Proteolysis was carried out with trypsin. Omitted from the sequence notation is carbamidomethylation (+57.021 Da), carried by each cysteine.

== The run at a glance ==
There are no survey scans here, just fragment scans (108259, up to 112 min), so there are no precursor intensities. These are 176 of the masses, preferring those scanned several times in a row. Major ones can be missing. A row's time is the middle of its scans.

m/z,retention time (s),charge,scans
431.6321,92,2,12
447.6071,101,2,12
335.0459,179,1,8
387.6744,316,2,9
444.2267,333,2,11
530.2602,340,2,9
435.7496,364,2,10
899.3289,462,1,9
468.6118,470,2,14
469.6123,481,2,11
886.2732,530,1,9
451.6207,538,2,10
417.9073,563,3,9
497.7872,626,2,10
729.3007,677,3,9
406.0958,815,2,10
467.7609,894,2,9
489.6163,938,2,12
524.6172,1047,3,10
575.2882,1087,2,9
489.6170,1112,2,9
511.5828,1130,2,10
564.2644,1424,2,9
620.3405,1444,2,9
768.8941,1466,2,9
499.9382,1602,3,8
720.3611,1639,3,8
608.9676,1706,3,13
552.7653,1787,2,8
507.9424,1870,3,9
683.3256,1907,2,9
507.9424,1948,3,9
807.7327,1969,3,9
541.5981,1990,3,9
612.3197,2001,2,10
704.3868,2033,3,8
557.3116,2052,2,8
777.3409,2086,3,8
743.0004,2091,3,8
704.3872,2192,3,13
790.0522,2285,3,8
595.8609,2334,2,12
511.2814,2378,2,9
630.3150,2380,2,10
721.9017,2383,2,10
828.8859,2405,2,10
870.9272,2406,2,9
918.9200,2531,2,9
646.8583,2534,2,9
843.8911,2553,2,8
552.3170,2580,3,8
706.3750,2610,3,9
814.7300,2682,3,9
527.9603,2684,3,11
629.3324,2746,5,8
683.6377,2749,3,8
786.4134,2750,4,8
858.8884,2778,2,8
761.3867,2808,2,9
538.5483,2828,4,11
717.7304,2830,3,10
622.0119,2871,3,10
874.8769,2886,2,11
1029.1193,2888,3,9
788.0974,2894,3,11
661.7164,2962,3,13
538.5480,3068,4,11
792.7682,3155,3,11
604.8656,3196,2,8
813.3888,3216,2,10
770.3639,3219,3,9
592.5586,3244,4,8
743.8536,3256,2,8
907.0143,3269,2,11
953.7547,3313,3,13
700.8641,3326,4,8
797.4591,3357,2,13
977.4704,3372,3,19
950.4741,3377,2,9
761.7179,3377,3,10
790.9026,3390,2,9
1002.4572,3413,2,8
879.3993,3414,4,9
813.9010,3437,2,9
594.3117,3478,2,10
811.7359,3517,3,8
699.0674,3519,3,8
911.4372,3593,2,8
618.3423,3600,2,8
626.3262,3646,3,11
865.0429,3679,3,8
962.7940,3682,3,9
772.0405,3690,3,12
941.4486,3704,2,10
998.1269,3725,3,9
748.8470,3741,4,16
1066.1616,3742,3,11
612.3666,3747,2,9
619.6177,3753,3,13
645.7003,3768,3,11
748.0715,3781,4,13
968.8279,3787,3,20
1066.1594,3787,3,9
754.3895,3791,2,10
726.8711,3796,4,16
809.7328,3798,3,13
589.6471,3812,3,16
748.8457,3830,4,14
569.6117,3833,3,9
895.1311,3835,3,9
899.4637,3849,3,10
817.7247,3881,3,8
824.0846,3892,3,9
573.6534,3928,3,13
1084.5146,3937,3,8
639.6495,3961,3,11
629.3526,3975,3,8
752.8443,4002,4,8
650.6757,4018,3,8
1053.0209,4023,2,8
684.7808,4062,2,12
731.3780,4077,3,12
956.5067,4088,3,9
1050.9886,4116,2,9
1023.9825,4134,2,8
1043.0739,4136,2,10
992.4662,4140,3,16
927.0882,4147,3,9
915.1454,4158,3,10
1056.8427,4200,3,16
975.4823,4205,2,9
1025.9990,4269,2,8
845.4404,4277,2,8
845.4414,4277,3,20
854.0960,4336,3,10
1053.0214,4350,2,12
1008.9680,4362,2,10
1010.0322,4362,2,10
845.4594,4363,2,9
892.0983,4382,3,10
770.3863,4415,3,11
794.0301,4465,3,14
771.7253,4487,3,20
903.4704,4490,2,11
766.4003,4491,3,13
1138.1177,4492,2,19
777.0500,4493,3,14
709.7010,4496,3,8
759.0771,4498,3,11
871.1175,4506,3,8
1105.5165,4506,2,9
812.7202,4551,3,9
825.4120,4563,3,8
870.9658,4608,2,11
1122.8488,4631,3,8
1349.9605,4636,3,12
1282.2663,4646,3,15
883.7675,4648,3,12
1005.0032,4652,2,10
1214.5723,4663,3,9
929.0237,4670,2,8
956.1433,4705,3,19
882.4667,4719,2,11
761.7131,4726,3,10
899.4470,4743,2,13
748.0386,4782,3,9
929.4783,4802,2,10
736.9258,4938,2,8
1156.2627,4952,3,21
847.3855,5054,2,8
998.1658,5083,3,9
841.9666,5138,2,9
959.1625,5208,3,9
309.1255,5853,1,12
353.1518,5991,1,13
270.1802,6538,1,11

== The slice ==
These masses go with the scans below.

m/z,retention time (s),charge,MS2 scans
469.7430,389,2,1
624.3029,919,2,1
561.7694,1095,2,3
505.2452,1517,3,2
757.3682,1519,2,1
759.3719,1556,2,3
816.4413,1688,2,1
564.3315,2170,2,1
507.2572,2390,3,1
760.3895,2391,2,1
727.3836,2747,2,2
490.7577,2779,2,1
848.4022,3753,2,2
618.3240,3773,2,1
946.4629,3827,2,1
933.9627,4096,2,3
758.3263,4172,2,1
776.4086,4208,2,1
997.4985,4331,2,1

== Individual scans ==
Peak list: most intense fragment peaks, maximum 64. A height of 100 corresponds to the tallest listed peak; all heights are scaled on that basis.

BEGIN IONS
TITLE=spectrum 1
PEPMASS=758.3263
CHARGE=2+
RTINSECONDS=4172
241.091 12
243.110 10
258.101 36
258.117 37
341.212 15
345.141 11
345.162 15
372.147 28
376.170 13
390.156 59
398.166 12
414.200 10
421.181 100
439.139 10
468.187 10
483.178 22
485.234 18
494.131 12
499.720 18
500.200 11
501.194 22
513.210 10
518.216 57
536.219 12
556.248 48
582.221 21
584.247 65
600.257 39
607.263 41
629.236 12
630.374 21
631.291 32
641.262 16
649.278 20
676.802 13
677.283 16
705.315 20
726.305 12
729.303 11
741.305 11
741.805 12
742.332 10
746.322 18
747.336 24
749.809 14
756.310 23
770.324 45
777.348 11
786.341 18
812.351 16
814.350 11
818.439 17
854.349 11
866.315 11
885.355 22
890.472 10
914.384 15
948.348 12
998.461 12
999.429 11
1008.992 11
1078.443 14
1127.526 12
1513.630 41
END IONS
Ranked matches:
#1 WAYYWDLQNEQ (99%)
Fragment annotation: 421.181 -> b3, 584.247 -> b4, 390.156 -> y3, 518.216 -> y4, 556.248 -> a4, 770.324 -> b5, 258.117 -> b2, 631.291 -> y5, 372.147 -> y3-H2O, 885.355 -> b6, 501.194 -> y4-NH3, 746.322 -> y6, 485.234 -> int LQNE, 914.384 -> y7-H2O, 1078.443 -> y8-NH3, 749.809 -> precursor-NH3^2, 998.461 -> b7, 398.166 -> int AYY, 729.303 -> y6-NH3, 500.200 -> y4-H2O, 513.210 -> int YYW, 742.332 -> a5

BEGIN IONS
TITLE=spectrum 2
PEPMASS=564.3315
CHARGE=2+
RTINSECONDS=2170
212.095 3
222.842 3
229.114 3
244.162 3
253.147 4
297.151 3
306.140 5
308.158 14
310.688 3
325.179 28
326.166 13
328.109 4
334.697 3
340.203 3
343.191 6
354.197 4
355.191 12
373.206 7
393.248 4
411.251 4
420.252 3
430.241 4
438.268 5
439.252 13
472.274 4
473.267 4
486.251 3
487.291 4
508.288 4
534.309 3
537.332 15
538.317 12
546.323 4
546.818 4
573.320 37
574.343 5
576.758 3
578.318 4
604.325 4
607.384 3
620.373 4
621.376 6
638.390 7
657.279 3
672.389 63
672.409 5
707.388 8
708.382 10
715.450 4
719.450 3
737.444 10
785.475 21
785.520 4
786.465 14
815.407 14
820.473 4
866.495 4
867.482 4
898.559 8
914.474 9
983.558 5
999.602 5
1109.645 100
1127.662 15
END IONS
Ranked matches:
#1 QTLLVTVEPK (99%)
Fragment annotation: 672.389 -> y6, 573.320 -> y5, 785.475 -> y7, 537.332 -> b5-H2O, 1127.662 -> precursor, 326.166 -> b3-NH3, 439.252 -> b4-NH3, 355.191 -> y3-H2O, 538.317 -> b5-NH3, 737.444 -> b7-H2O, 898.559 -> y8, 373.206 -> y3, 638.390 -> b6-H2O, 999.602 -> y9, 438.268 -> b4-H2O, 472.274 -> y4, 867.482 -> b8-NH3, 866.495 -> b8-H2O, 244.162 -> y2

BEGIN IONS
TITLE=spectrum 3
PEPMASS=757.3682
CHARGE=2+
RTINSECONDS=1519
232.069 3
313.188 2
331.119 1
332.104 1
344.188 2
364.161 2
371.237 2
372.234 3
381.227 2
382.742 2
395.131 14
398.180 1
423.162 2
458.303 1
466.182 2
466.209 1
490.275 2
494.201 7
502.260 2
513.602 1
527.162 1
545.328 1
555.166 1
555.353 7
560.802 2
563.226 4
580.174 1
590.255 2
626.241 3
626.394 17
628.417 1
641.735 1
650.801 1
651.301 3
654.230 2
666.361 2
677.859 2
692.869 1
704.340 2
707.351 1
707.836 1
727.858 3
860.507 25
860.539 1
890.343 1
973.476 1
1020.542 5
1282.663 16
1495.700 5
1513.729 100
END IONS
Ranked matches:
#1 CAYVCPHAAIRPV (99%)
Fragment annotation: 1513.729 -> precursor, 860.507 -> y8, 626.394 -> y6, 1282.663 -> y11, 395.131 -> b3, 494.201 -> b4, 555.353 -> y5, 1020.542 -> y9, 232.069 -> b2, 626.241 -> a5, 654.230 -> b5, 371.237 -> y3, 490.275 -> int PHAAI, 502.260 -> y9-NH3^2, 466.182 -> int CPHA, 466.209 -> a4

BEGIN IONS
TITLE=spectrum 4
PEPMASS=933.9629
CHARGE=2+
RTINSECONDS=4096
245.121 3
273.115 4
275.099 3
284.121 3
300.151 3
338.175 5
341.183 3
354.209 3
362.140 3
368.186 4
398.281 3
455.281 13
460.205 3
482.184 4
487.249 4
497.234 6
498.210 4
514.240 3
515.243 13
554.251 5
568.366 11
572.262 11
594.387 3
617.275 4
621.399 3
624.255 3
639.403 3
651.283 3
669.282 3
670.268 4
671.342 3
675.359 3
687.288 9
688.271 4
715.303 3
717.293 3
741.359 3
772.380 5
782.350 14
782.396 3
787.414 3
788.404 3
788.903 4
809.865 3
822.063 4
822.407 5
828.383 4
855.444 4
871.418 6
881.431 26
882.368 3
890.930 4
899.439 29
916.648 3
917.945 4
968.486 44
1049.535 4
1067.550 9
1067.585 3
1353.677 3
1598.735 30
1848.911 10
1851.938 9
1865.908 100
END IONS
Ranked matches:
#1 NGTLEGDIVPGDITFYR (99%)
Fragment annotation: 968.486 -> y8, 899.439 -> b9, 881.431 -> b9-H2O, 782.350 -> b8-H2O, 515.243 -> b5, 572.262 -> b6, 687.288 -> b7, 1067.550 -> y9, 871.418 -> y7, 497.234 -> b5-H2O, 554.251 -> b6-H2O, 338.175 -> y2, 368.186 -> b4-H2O, 487.249 -> a5, 670.268 -> b7-NH3, 1049.535 -> y9-H2O, 498.210 -> b5-NH3, 273.115 -> b3, 788.903 -> y14-H2O^2, 245.121 -> a3, 741.359 -> y13^2, 300.151 -> int LEG, 669.282 -> b7-H2O

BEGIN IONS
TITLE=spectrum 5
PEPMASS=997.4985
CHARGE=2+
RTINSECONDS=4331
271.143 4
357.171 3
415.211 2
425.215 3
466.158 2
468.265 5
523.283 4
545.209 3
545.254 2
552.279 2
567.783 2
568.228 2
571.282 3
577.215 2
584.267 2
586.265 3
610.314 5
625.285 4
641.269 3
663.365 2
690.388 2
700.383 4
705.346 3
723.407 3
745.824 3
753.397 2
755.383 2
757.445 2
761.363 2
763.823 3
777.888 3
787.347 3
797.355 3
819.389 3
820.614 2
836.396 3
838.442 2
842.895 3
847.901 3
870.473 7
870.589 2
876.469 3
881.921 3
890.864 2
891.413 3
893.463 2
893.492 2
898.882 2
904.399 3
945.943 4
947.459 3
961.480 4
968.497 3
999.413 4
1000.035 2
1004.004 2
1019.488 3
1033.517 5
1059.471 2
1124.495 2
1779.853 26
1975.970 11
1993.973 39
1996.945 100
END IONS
Ranked matches:
#1 LTPEQTQYYFLSGFTAK (80%)
Fragment annotation: 1993.973 -> precursor, 1779.853 -> y15, 870.473 -> y8, 610.314 -> y6, 1033.517 -> y9, 523.283 -> y5, 961.480 -> b8, 723.407 -> y7, 881.921 -> y15-NH3^2

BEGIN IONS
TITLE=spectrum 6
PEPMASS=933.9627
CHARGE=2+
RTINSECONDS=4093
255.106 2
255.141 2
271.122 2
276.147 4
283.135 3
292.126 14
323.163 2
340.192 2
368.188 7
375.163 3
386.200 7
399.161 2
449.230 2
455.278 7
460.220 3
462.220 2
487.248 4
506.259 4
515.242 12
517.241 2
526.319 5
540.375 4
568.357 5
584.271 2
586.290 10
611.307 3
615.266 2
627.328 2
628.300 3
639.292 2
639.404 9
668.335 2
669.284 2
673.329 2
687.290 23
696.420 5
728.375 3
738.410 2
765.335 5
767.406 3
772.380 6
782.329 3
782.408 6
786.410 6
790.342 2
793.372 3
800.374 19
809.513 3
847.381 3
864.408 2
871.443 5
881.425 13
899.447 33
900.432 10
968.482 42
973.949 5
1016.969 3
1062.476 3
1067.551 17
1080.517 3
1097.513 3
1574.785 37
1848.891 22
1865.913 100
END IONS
The same precursor as scan 4 and at about the same time. Recurring here: scan 4's b5, b7, b9, y8 and y9.
Ranked matches:
#1 NGTLEGDIVPGDITFYR (90%)
Fragment annotation: 968.482 -> y8, 899.447 -> b9, 687.290 -> b7, 800.374 -> b8, 1067.551 -> y9, 881.425 -> b9-H2O, 515.242 -> b5, 586.290 -> y4, 386.200 -> b4, 368.188 -> b4-H2O, 772.380 -> a8, 871.443 -> y7, 487.248 -> a5, 255.106 -> b3-H2O, 668.335 -> y12-NH3^2, 669.284 -> b7-H2O

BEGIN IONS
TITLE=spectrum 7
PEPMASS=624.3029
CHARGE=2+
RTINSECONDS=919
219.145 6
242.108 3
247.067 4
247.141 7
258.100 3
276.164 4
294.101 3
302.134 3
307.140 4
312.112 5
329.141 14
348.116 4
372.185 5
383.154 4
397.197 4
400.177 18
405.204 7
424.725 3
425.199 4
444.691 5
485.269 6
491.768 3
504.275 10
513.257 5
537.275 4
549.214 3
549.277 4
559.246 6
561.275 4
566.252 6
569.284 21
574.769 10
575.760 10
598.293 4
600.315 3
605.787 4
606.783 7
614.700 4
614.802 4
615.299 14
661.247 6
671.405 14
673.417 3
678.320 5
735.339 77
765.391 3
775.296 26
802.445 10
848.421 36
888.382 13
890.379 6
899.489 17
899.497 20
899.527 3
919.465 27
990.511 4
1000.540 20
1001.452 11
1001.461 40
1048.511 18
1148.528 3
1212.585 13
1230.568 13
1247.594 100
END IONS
Ranked matches:
#1 VFIINCHGCK (99%)
Fragment annotation: 1247.594 -> precursor, 1001.461 -> y8, 775.296 -> y6, 615.299 -> precursor-H2O^2, 888.382 -> y7, 574.769 -> y9^2, 247.141 -> b2, 661.247 -> y5, 566.252 -> y9-NH3^2, 219.145 -> a2, 444.691 -> y7^2, 307.140 -> y2, 1148.528 -> y9
Probable co-eluting peptide: MDTPMPEAVKK, charge 2, m/z 623.81; its peaks: 671.405 -> y6, 802.445 -> y7, 899.497 -> y8, 1000.540 -> y9

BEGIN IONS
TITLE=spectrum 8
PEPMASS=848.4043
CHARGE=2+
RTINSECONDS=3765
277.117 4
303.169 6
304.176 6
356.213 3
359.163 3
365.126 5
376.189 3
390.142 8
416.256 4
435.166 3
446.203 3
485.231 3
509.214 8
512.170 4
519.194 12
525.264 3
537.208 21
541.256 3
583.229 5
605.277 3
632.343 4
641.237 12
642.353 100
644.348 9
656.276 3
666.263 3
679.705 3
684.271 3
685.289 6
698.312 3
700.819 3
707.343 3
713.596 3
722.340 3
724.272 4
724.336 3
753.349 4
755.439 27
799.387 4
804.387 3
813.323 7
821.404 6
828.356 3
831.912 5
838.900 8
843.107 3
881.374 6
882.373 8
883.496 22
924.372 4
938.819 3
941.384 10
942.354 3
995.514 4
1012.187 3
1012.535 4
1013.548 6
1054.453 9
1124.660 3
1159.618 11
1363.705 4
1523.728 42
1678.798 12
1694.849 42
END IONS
Ranked matches:
#1 TACGFFEQLPEIQR (99%)
Fragment annotation: 642.353 -> y5, 1523.728 -> y12, 755.439 -> y6, 883.496 -> y7, 537.208 -> b5, 519.194 -> b5-H2O, 1159.618 -> y9, 941.384 -> b8, 1054.453 -> b9, 509.214 -> a5, 390.142 -> b4, 813.323 -> b7, 365.126 -> int CGF, 753.349 -> y12-H2O^2, 924.372 -> b8-NH3, 995.514 -> y8-NH3, 1363.705 -> y11, 277.117 -> int FE, 1012.535 -> y8, 416.256 -> y3, 684.271 -> b6, 666.263 -> b6-H2O

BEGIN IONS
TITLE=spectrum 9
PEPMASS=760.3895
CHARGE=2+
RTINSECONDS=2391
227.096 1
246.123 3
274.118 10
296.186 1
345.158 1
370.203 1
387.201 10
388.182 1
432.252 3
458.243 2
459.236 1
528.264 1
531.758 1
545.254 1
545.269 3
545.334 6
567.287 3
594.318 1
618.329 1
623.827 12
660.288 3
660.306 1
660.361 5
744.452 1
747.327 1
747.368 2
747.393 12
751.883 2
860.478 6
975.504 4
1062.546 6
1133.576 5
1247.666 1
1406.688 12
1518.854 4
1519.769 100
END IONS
Ranked matches:
#1 LCLASDISDLKER (99%)
Fragment annotation: 1519.769 -> precursor, 1406.688 -> y12, 747.393 -> y6, 623.827 -> y11^2, 387.201 -> b3, 274.118 -> b2, 1062.546 -> y9, 545.334 -> y4, 860.478 -> y7, 660.361 -> y5, 1133.576 -> y10, 975.504 -> y8, 246.123 -> a2, 567.287 -> y10^2, 432.252 -> y3, 545.269 -> b5, 458.243 -> b4, 751.883 -> precursor-NH3^2, 660.306 -> b6, 345.158 -> int CLA

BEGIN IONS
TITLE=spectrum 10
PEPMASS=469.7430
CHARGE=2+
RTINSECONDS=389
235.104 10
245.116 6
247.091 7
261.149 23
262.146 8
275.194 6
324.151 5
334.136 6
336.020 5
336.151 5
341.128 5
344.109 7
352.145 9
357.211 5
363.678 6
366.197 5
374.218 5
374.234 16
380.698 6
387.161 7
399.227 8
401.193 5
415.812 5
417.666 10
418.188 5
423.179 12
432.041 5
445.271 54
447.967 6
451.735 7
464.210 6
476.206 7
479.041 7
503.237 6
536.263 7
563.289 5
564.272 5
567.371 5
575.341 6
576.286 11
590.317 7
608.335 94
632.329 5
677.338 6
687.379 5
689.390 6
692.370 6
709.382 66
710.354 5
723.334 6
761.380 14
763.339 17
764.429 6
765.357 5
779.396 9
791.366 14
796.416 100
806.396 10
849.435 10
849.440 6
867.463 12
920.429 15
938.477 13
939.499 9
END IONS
Ranked matches:
#1 AASTYALNK (99%)
Fragment annotation: 796.416 -> y7, 608.335 -> y5, 709.382 -> y6, 445.271 -> y4, 261.149 -> y2, 374.234 -> y3, 867.463 -> y8, 235.104 -> int YA, 352.145 -> int STY, 779.396 -> y7-NH3, 476.206 -> b5-H2O, 334.136 -> int STY-H2O, 692.370 -> y6-NH3, 849.440 -> y8-H2O, 336.151 -> int TYA, 357.211 -> y3-NH3

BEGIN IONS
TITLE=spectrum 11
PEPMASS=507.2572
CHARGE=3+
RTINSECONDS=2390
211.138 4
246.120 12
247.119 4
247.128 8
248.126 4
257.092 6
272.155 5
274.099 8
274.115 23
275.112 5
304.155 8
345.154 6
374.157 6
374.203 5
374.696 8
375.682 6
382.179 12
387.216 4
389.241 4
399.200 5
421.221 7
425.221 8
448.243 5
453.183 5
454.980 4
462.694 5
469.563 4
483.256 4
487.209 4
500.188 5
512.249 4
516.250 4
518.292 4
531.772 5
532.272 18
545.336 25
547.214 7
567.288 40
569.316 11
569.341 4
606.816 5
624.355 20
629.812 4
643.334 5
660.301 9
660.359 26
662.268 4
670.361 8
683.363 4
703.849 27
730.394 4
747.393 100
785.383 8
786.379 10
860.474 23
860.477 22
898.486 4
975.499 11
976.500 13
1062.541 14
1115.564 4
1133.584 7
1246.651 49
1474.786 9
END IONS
The same neutral mass as scan 9, at another charge and at about the same time. The peaks in common include that scan's y4, y5, y6, y7, y8, y9, y10 and y10^2.
Ranked matches:
#1 LCLASDISDLKER (99%)
Fragment annotation: 747.393 -> y6, 1246.651 -> y11, 567.288 -> y10^2, 703.849 -> y12^2, 660.359 -> y5, 545.336 -> y4, 274.115 -> b2, 860.477 -> y7, 1062.541 -> y9, 976.500 -> y8 isotope, 246.120 -> a2, 975.499 -> y8, 660.301 -> b6, 274.099 -> int ASD, 304.155 -> y2, 1133.584 -> y10, 345.154 -> int CLA, 643.334 -> y5-NH3, 374.203 -> y6^2, 531.772 -> y9^2, 1115.564 -> y10-H2O, 469.563 -> y12^3

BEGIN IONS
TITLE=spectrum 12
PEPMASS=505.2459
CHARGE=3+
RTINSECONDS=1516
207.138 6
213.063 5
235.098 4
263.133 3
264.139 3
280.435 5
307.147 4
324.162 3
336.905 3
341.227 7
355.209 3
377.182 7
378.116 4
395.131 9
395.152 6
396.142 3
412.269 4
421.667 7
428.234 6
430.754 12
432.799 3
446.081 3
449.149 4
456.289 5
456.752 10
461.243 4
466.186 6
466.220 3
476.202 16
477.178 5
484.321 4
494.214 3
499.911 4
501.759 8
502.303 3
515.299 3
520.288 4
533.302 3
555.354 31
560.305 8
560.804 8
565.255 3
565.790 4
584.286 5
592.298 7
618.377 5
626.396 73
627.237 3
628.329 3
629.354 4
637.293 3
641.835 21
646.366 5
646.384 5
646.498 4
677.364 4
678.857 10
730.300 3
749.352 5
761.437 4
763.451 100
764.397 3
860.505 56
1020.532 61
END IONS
The same neutral mass as scan 3, in a different charge state and at about the same time. Recurring here: that scan's b3, y5, y6, y8 and y9.
Ranked matches:
#1 CAYVCPHAAIRPV (99%)
Fragment annotation: 763.451 -> y7, 626.396 -> y6, 1020.532 -> y9, 860.505 -> y8, 555.354 -> y5, 641.835 -> y11^2, 430.754 -> y8^2, 395.131 -> b3, 560.305 -> y10^2, 560.804 -> y10^2 isotope, 341.227 -> int AIR, 466.186 -> int CPHA, 484.321 -> y4, 677.364 -> y12^2, 494.214 -> int VCPH

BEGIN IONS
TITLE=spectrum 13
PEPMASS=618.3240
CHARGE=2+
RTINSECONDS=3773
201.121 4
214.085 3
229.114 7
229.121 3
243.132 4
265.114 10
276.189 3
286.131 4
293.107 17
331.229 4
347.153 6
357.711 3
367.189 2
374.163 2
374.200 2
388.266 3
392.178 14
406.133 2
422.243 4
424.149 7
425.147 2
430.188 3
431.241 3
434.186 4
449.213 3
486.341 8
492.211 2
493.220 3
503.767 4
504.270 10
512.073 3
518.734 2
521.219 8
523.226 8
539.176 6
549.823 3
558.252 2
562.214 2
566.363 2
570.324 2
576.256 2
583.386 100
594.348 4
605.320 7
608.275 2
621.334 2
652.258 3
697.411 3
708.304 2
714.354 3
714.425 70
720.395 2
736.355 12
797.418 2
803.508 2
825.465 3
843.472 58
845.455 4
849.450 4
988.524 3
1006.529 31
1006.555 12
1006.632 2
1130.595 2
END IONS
Ranked matches:
#1 DIYEMPVLVR with an M+1 precursor (99%)
Fragment annotation: 583.386 -> y5, 714.425 -> y6, 843.472 -> y7, 1006.529 -> y8, 392.178 -> b3, 504.270 -> y8^2 isotope, 521.219 -> b4, 229.114 -> b2, 424.149 -> int YEM, 503.767 -> y8^2, 201.121 -> a2, 652.258 -> b5, 988.524 -> y8-H2O, 374.163 -> b3-H2O, 566.363 -> y5-NH3

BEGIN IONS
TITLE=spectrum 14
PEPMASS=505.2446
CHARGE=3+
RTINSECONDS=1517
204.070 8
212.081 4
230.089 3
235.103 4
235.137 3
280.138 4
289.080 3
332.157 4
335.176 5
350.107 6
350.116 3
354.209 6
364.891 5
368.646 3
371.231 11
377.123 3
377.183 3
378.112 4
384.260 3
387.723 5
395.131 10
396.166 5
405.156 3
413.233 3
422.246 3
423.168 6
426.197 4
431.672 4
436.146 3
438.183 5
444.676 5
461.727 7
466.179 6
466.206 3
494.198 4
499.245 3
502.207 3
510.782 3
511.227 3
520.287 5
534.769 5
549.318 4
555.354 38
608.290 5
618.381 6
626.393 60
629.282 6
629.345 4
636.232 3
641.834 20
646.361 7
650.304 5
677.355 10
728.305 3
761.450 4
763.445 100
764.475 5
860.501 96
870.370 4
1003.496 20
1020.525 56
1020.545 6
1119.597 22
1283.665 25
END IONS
Same precursor as scan 12 and at about the same time. The peaks in common include scan 12's b3, y5, y6, y7, y8, y9, y11^2 and y12^2.
Ranked matches:
#1 CAYVCPHAAIRPV (99%)
Fragment annotation: 763.445 -> y7, 860.501 -> y8, 626.393 -> y6, 555.354 -> y5, 1119.597 -> y10, 1003.496 -> y9-NH3, 641.834 -> y11^2, 371.231 -> y3, 677.355 -> y12^2, 395.131 -> b3, 1020.545 -> y9, 354.209 -> y3-NH3, 423.168 -> int YVC, 466.179 -> int CPHA, 444.676 -> b7^2, 650.304 -> b11^2, 280.138 -> int HAA, 494.198 -> b4, 636.232 -> b5-H2O, 499.245 -> precursor-H2O^3, 466.206 -> a4, 422.246 -> y8-NH3^2, 377.123 -> b3-H2O

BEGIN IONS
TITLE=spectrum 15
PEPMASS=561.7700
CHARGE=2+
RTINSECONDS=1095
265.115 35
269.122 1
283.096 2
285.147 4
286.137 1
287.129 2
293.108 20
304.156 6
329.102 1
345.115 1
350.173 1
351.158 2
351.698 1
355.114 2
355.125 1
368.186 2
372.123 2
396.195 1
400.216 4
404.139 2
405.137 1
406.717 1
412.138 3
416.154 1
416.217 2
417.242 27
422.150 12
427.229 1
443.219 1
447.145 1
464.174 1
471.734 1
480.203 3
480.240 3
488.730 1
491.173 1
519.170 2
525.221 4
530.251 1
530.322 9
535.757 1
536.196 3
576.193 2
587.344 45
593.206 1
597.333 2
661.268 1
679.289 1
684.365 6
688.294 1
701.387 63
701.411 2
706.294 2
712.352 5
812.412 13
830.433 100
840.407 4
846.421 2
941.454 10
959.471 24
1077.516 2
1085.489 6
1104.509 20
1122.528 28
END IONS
Ranked matches: no peptide assigned

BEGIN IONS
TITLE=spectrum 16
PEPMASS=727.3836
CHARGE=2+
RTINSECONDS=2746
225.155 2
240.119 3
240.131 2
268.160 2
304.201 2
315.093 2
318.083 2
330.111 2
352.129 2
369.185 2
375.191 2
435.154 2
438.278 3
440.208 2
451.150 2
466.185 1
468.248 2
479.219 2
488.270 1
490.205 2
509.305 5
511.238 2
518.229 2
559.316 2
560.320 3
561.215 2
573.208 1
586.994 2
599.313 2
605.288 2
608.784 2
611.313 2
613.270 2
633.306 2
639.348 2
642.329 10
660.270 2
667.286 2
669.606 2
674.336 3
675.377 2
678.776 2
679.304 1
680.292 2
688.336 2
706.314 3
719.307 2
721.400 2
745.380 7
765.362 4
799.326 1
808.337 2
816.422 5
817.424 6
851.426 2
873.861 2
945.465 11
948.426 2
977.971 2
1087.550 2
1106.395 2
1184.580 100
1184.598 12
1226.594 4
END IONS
Ranked matches:
#1 VAVPAAEAADALAER (99%)
Fragment annotation: 1184.598 -> y12, 945.465 -> y9, 642.329 -> y13^2, 745.380 -> y7, 816.422 -> y8, 509.305 -> b6, 674.336 -> y6, 438.278 -> b5, 559.316 -> y5, 1087.550 -> y11

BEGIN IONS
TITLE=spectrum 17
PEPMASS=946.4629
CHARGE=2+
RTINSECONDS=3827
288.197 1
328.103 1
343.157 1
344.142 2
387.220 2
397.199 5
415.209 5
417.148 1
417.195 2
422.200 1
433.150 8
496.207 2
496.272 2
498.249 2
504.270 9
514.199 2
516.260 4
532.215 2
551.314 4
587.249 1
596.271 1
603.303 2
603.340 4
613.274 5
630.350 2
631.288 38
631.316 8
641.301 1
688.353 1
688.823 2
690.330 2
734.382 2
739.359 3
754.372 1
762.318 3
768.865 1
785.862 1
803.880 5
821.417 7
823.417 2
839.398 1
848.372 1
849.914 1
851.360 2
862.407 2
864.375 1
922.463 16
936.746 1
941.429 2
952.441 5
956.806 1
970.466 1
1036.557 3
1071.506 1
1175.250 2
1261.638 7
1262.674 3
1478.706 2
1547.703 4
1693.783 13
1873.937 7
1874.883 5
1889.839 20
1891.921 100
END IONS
Ranked matches:
#1 VVSETDPQ[+0.9840]ITSMVESIR (95%)
Fragment annotation: 1891.921 -> precursor, 631.288 -> b6, 922.463 -> y8, 1693.783 -> y15, 504.270 -> y4, 433.150 -> int SETD, 631.316 -> y11^2, 1261.638 -> y11, 821.417 -> y7, 952.441 -> b9-H2O, 613.274 -> b6-H2O, 415.209 -> b4, 397.199 -> b4-H2O, 803.880 -> y14^2, 603.340 -> y5, 516.260 -> b5, 739.359 -> y13^2, 498.249 -> b5-H2O, 417.195 -> int VSET, 734.382 -> y6, 688.823 -> y12^2, 387.220 -> a4, 1071.506 -> b10, 288.197 -> y2, 970.466 -> b9

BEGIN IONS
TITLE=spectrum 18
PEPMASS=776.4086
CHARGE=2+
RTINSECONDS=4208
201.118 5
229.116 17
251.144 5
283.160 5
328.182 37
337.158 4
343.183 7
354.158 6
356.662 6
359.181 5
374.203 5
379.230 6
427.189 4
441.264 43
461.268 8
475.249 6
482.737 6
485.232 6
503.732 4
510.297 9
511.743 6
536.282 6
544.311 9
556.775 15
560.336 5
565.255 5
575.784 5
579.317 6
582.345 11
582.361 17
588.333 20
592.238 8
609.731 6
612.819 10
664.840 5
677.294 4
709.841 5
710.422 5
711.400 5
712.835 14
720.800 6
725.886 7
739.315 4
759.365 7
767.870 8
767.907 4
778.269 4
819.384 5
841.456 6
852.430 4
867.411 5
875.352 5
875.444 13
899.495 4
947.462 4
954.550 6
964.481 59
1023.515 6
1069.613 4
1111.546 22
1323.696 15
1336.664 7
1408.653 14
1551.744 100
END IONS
Ranked matches:
#1 DIVIFPDNQHIAVA (85%)
Fragment annotation: 964.481 -> y9, 441.264 -> b4, 328.182 -> b3, 1111.546 -> y10, 588.333 -> b5, 229.116 -> b2, 1323.696 -> y12, 612.819 -> y11^2, 510.297 -> y5, 592.238 -> int PDNQH, 482.737 -> y9^2, 867.411 -> y8, 201.118 -> a2, 560.336 -> a5, 947.462 -> y9-NH3, 767.907 -> precursor-NH3^2

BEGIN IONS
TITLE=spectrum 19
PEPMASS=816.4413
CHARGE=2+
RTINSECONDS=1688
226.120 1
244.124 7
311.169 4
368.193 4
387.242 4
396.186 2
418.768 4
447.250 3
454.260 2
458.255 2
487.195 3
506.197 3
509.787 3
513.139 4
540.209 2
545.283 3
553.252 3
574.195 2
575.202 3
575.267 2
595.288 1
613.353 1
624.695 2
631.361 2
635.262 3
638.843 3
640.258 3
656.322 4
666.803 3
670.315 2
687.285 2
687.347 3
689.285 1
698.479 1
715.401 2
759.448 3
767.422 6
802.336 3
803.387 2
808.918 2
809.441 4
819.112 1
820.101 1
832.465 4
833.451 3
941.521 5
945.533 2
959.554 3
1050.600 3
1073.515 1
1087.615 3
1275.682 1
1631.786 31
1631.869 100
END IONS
Ranked matches:
#1 VSGLTSEQAKEELLK (90%)
Fragment annotation: 1631.869 -> precursor, 244.124 -> b3, 941.521 -> y8-NH3, 656.322 -> b7-H2O, 759.448 -> y6, 545.283 -> b6, 1087.615 -> y9, 458.255 -> b5, 631.361 -> y5, 226.120 -> b3-H2O, 613.353 -> y5-H2O, 1275.682 -> y11

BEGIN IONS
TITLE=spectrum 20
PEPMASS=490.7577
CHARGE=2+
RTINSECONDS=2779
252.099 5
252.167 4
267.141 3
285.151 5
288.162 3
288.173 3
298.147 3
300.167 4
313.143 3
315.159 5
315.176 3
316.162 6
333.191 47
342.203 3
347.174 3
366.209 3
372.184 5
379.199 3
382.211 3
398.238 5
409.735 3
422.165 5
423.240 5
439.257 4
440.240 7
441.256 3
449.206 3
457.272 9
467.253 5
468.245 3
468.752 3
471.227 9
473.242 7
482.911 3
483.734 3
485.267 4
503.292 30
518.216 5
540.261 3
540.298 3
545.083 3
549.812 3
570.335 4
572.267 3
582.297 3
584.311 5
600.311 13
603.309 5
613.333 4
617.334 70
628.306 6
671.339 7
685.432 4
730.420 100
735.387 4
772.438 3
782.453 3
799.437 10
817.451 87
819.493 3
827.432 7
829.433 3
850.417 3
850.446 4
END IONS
Ranked matches:
#1 YSLNGLWK (99%)
Fragment annotation: 730.420 -> y6, 817.451 -> y7, 617.334 -> y5, 333.191 -> y2, 503.292 -> y4, 600.311 -> y5-NH3, 799.437 -> y7-H2O, 316.162 -> y2-NH3, 372.184 -> int SLNG, 518.216 -> b5-NH3, 398.238 -> int LNGL, 300.167 -> int LW

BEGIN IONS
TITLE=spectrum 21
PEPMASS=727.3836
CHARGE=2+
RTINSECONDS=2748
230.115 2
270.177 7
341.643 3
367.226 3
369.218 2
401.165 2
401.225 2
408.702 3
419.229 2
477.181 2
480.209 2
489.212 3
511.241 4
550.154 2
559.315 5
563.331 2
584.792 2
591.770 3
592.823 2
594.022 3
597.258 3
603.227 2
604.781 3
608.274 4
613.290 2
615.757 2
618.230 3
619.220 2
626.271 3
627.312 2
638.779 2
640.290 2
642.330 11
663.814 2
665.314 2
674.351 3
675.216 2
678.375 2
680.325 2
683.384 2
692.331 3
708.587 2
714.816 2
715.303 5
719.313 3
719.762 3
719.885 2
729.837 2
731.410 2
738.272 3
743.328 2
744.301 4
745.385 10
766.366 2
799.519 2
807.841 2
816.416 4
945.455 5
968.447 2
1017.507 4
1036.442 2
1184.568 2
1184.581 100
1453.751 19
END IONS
The same precursor as scan 16 and at about the same time. The peaks in common include that scan's y5, y6, y7, y8, y9, y12 and y13^2.
Ranked matches:
#1 VAVPAAEAADALAER (99%)
Fragment annotation: 1184.581 -> y12, 1453.751 -> precursor, 642.330 -> y13^2, 745.385 -> y7, 270.177 -> b3, 945.455 -> y9, 559.315 -> y5, 816.416 -> y8, 367.226 -> b4, 674.351 -> y6

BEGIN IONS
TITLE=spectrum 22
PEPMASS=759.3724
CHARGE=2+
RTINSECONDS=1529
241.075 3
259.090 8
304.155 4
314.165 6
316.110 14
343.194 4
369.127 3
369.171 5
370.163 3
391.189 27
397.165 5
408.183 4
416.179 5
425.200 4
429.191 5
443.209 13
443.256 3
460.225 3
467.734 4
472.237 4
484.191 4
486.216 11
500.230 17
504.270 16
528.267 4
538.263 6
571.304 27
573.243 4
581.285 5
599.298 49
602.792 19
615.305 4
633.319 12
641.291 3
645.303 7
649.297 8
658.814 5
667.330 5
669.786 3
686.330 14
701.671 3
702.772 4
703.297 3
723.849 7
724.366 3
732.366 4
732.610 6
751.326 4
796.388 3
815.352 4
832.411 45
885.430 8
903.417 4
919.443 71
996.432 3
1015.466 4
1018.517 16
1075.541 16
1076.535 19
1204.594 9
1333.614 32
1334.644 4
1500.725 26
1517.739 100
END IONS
Ranked matches:
#1 AIEEGVSAQEISER (99%)
Fragment annotation: 1517.739 -> precursor, 919.443 -> y8, 599.298 -> b6, 832.411 -> y7, 1333.614 -> y12, 571.304 -> a6, 391.189 -> y3, 602.792 -> y11^2, 1076.535 -> y10 isotope, 500.230 -> b5, 1075.541 -> y10, 1018.517 -> y9, 504.270 -> y4, 686.330 -> b7, 316.110 -> int EEG, 443.209 -> b4, 633.319 -> y5, 1204.594 -> y11, 259.090 -> int EE, 885.430 -> b9, 723.849 -> y13^2, 314.165 -> b3, 538.263 -> y10^2, 581.285 -> b6-H2O, 658.814 -> y12-NH3^2, 304.155 -> y2, 425.200 -> b4-H2O, 472.237 -> a5, 615.305 -> y5-H2O, 460.225 -> y8^2

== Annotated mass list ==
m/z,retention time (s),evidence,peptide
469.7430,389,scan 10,AASTYALNK
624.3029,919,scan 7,VFIINCHGCK
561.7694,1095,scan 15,no label
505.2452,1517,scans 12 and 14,CAYVCPHAAIRPV
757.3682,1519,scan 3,CAYVCPHAAIRPV
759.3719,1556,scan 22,AIEEGVSAQEISER
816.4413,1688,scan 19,VSGLTSEQAKEELLK
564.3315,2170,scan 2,QTLLVTVEPK
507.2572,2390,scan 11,LCLASDISDLKER
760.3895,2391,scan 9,LCLASDISDLKER
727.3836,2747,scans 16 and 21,VAVPAAEAADALAER
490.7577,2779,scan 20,YSLNGLWK
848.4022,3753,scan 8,TACGFFEQLPEIQR
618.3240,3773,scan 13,DIYEMPVLVR with an M+1 precursor
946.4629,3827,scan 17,VVSETDPQ[+0.9840]ITSMVESIR
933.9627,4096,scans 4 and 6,NGTLEGDIVPGDITFYR
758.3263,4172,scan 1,WAYYWDLQNEQ
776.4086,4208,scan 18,DIVIFPDNQHIAVA
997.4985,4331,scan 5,LTPEQTQYYFLSGFTAK (uncertain)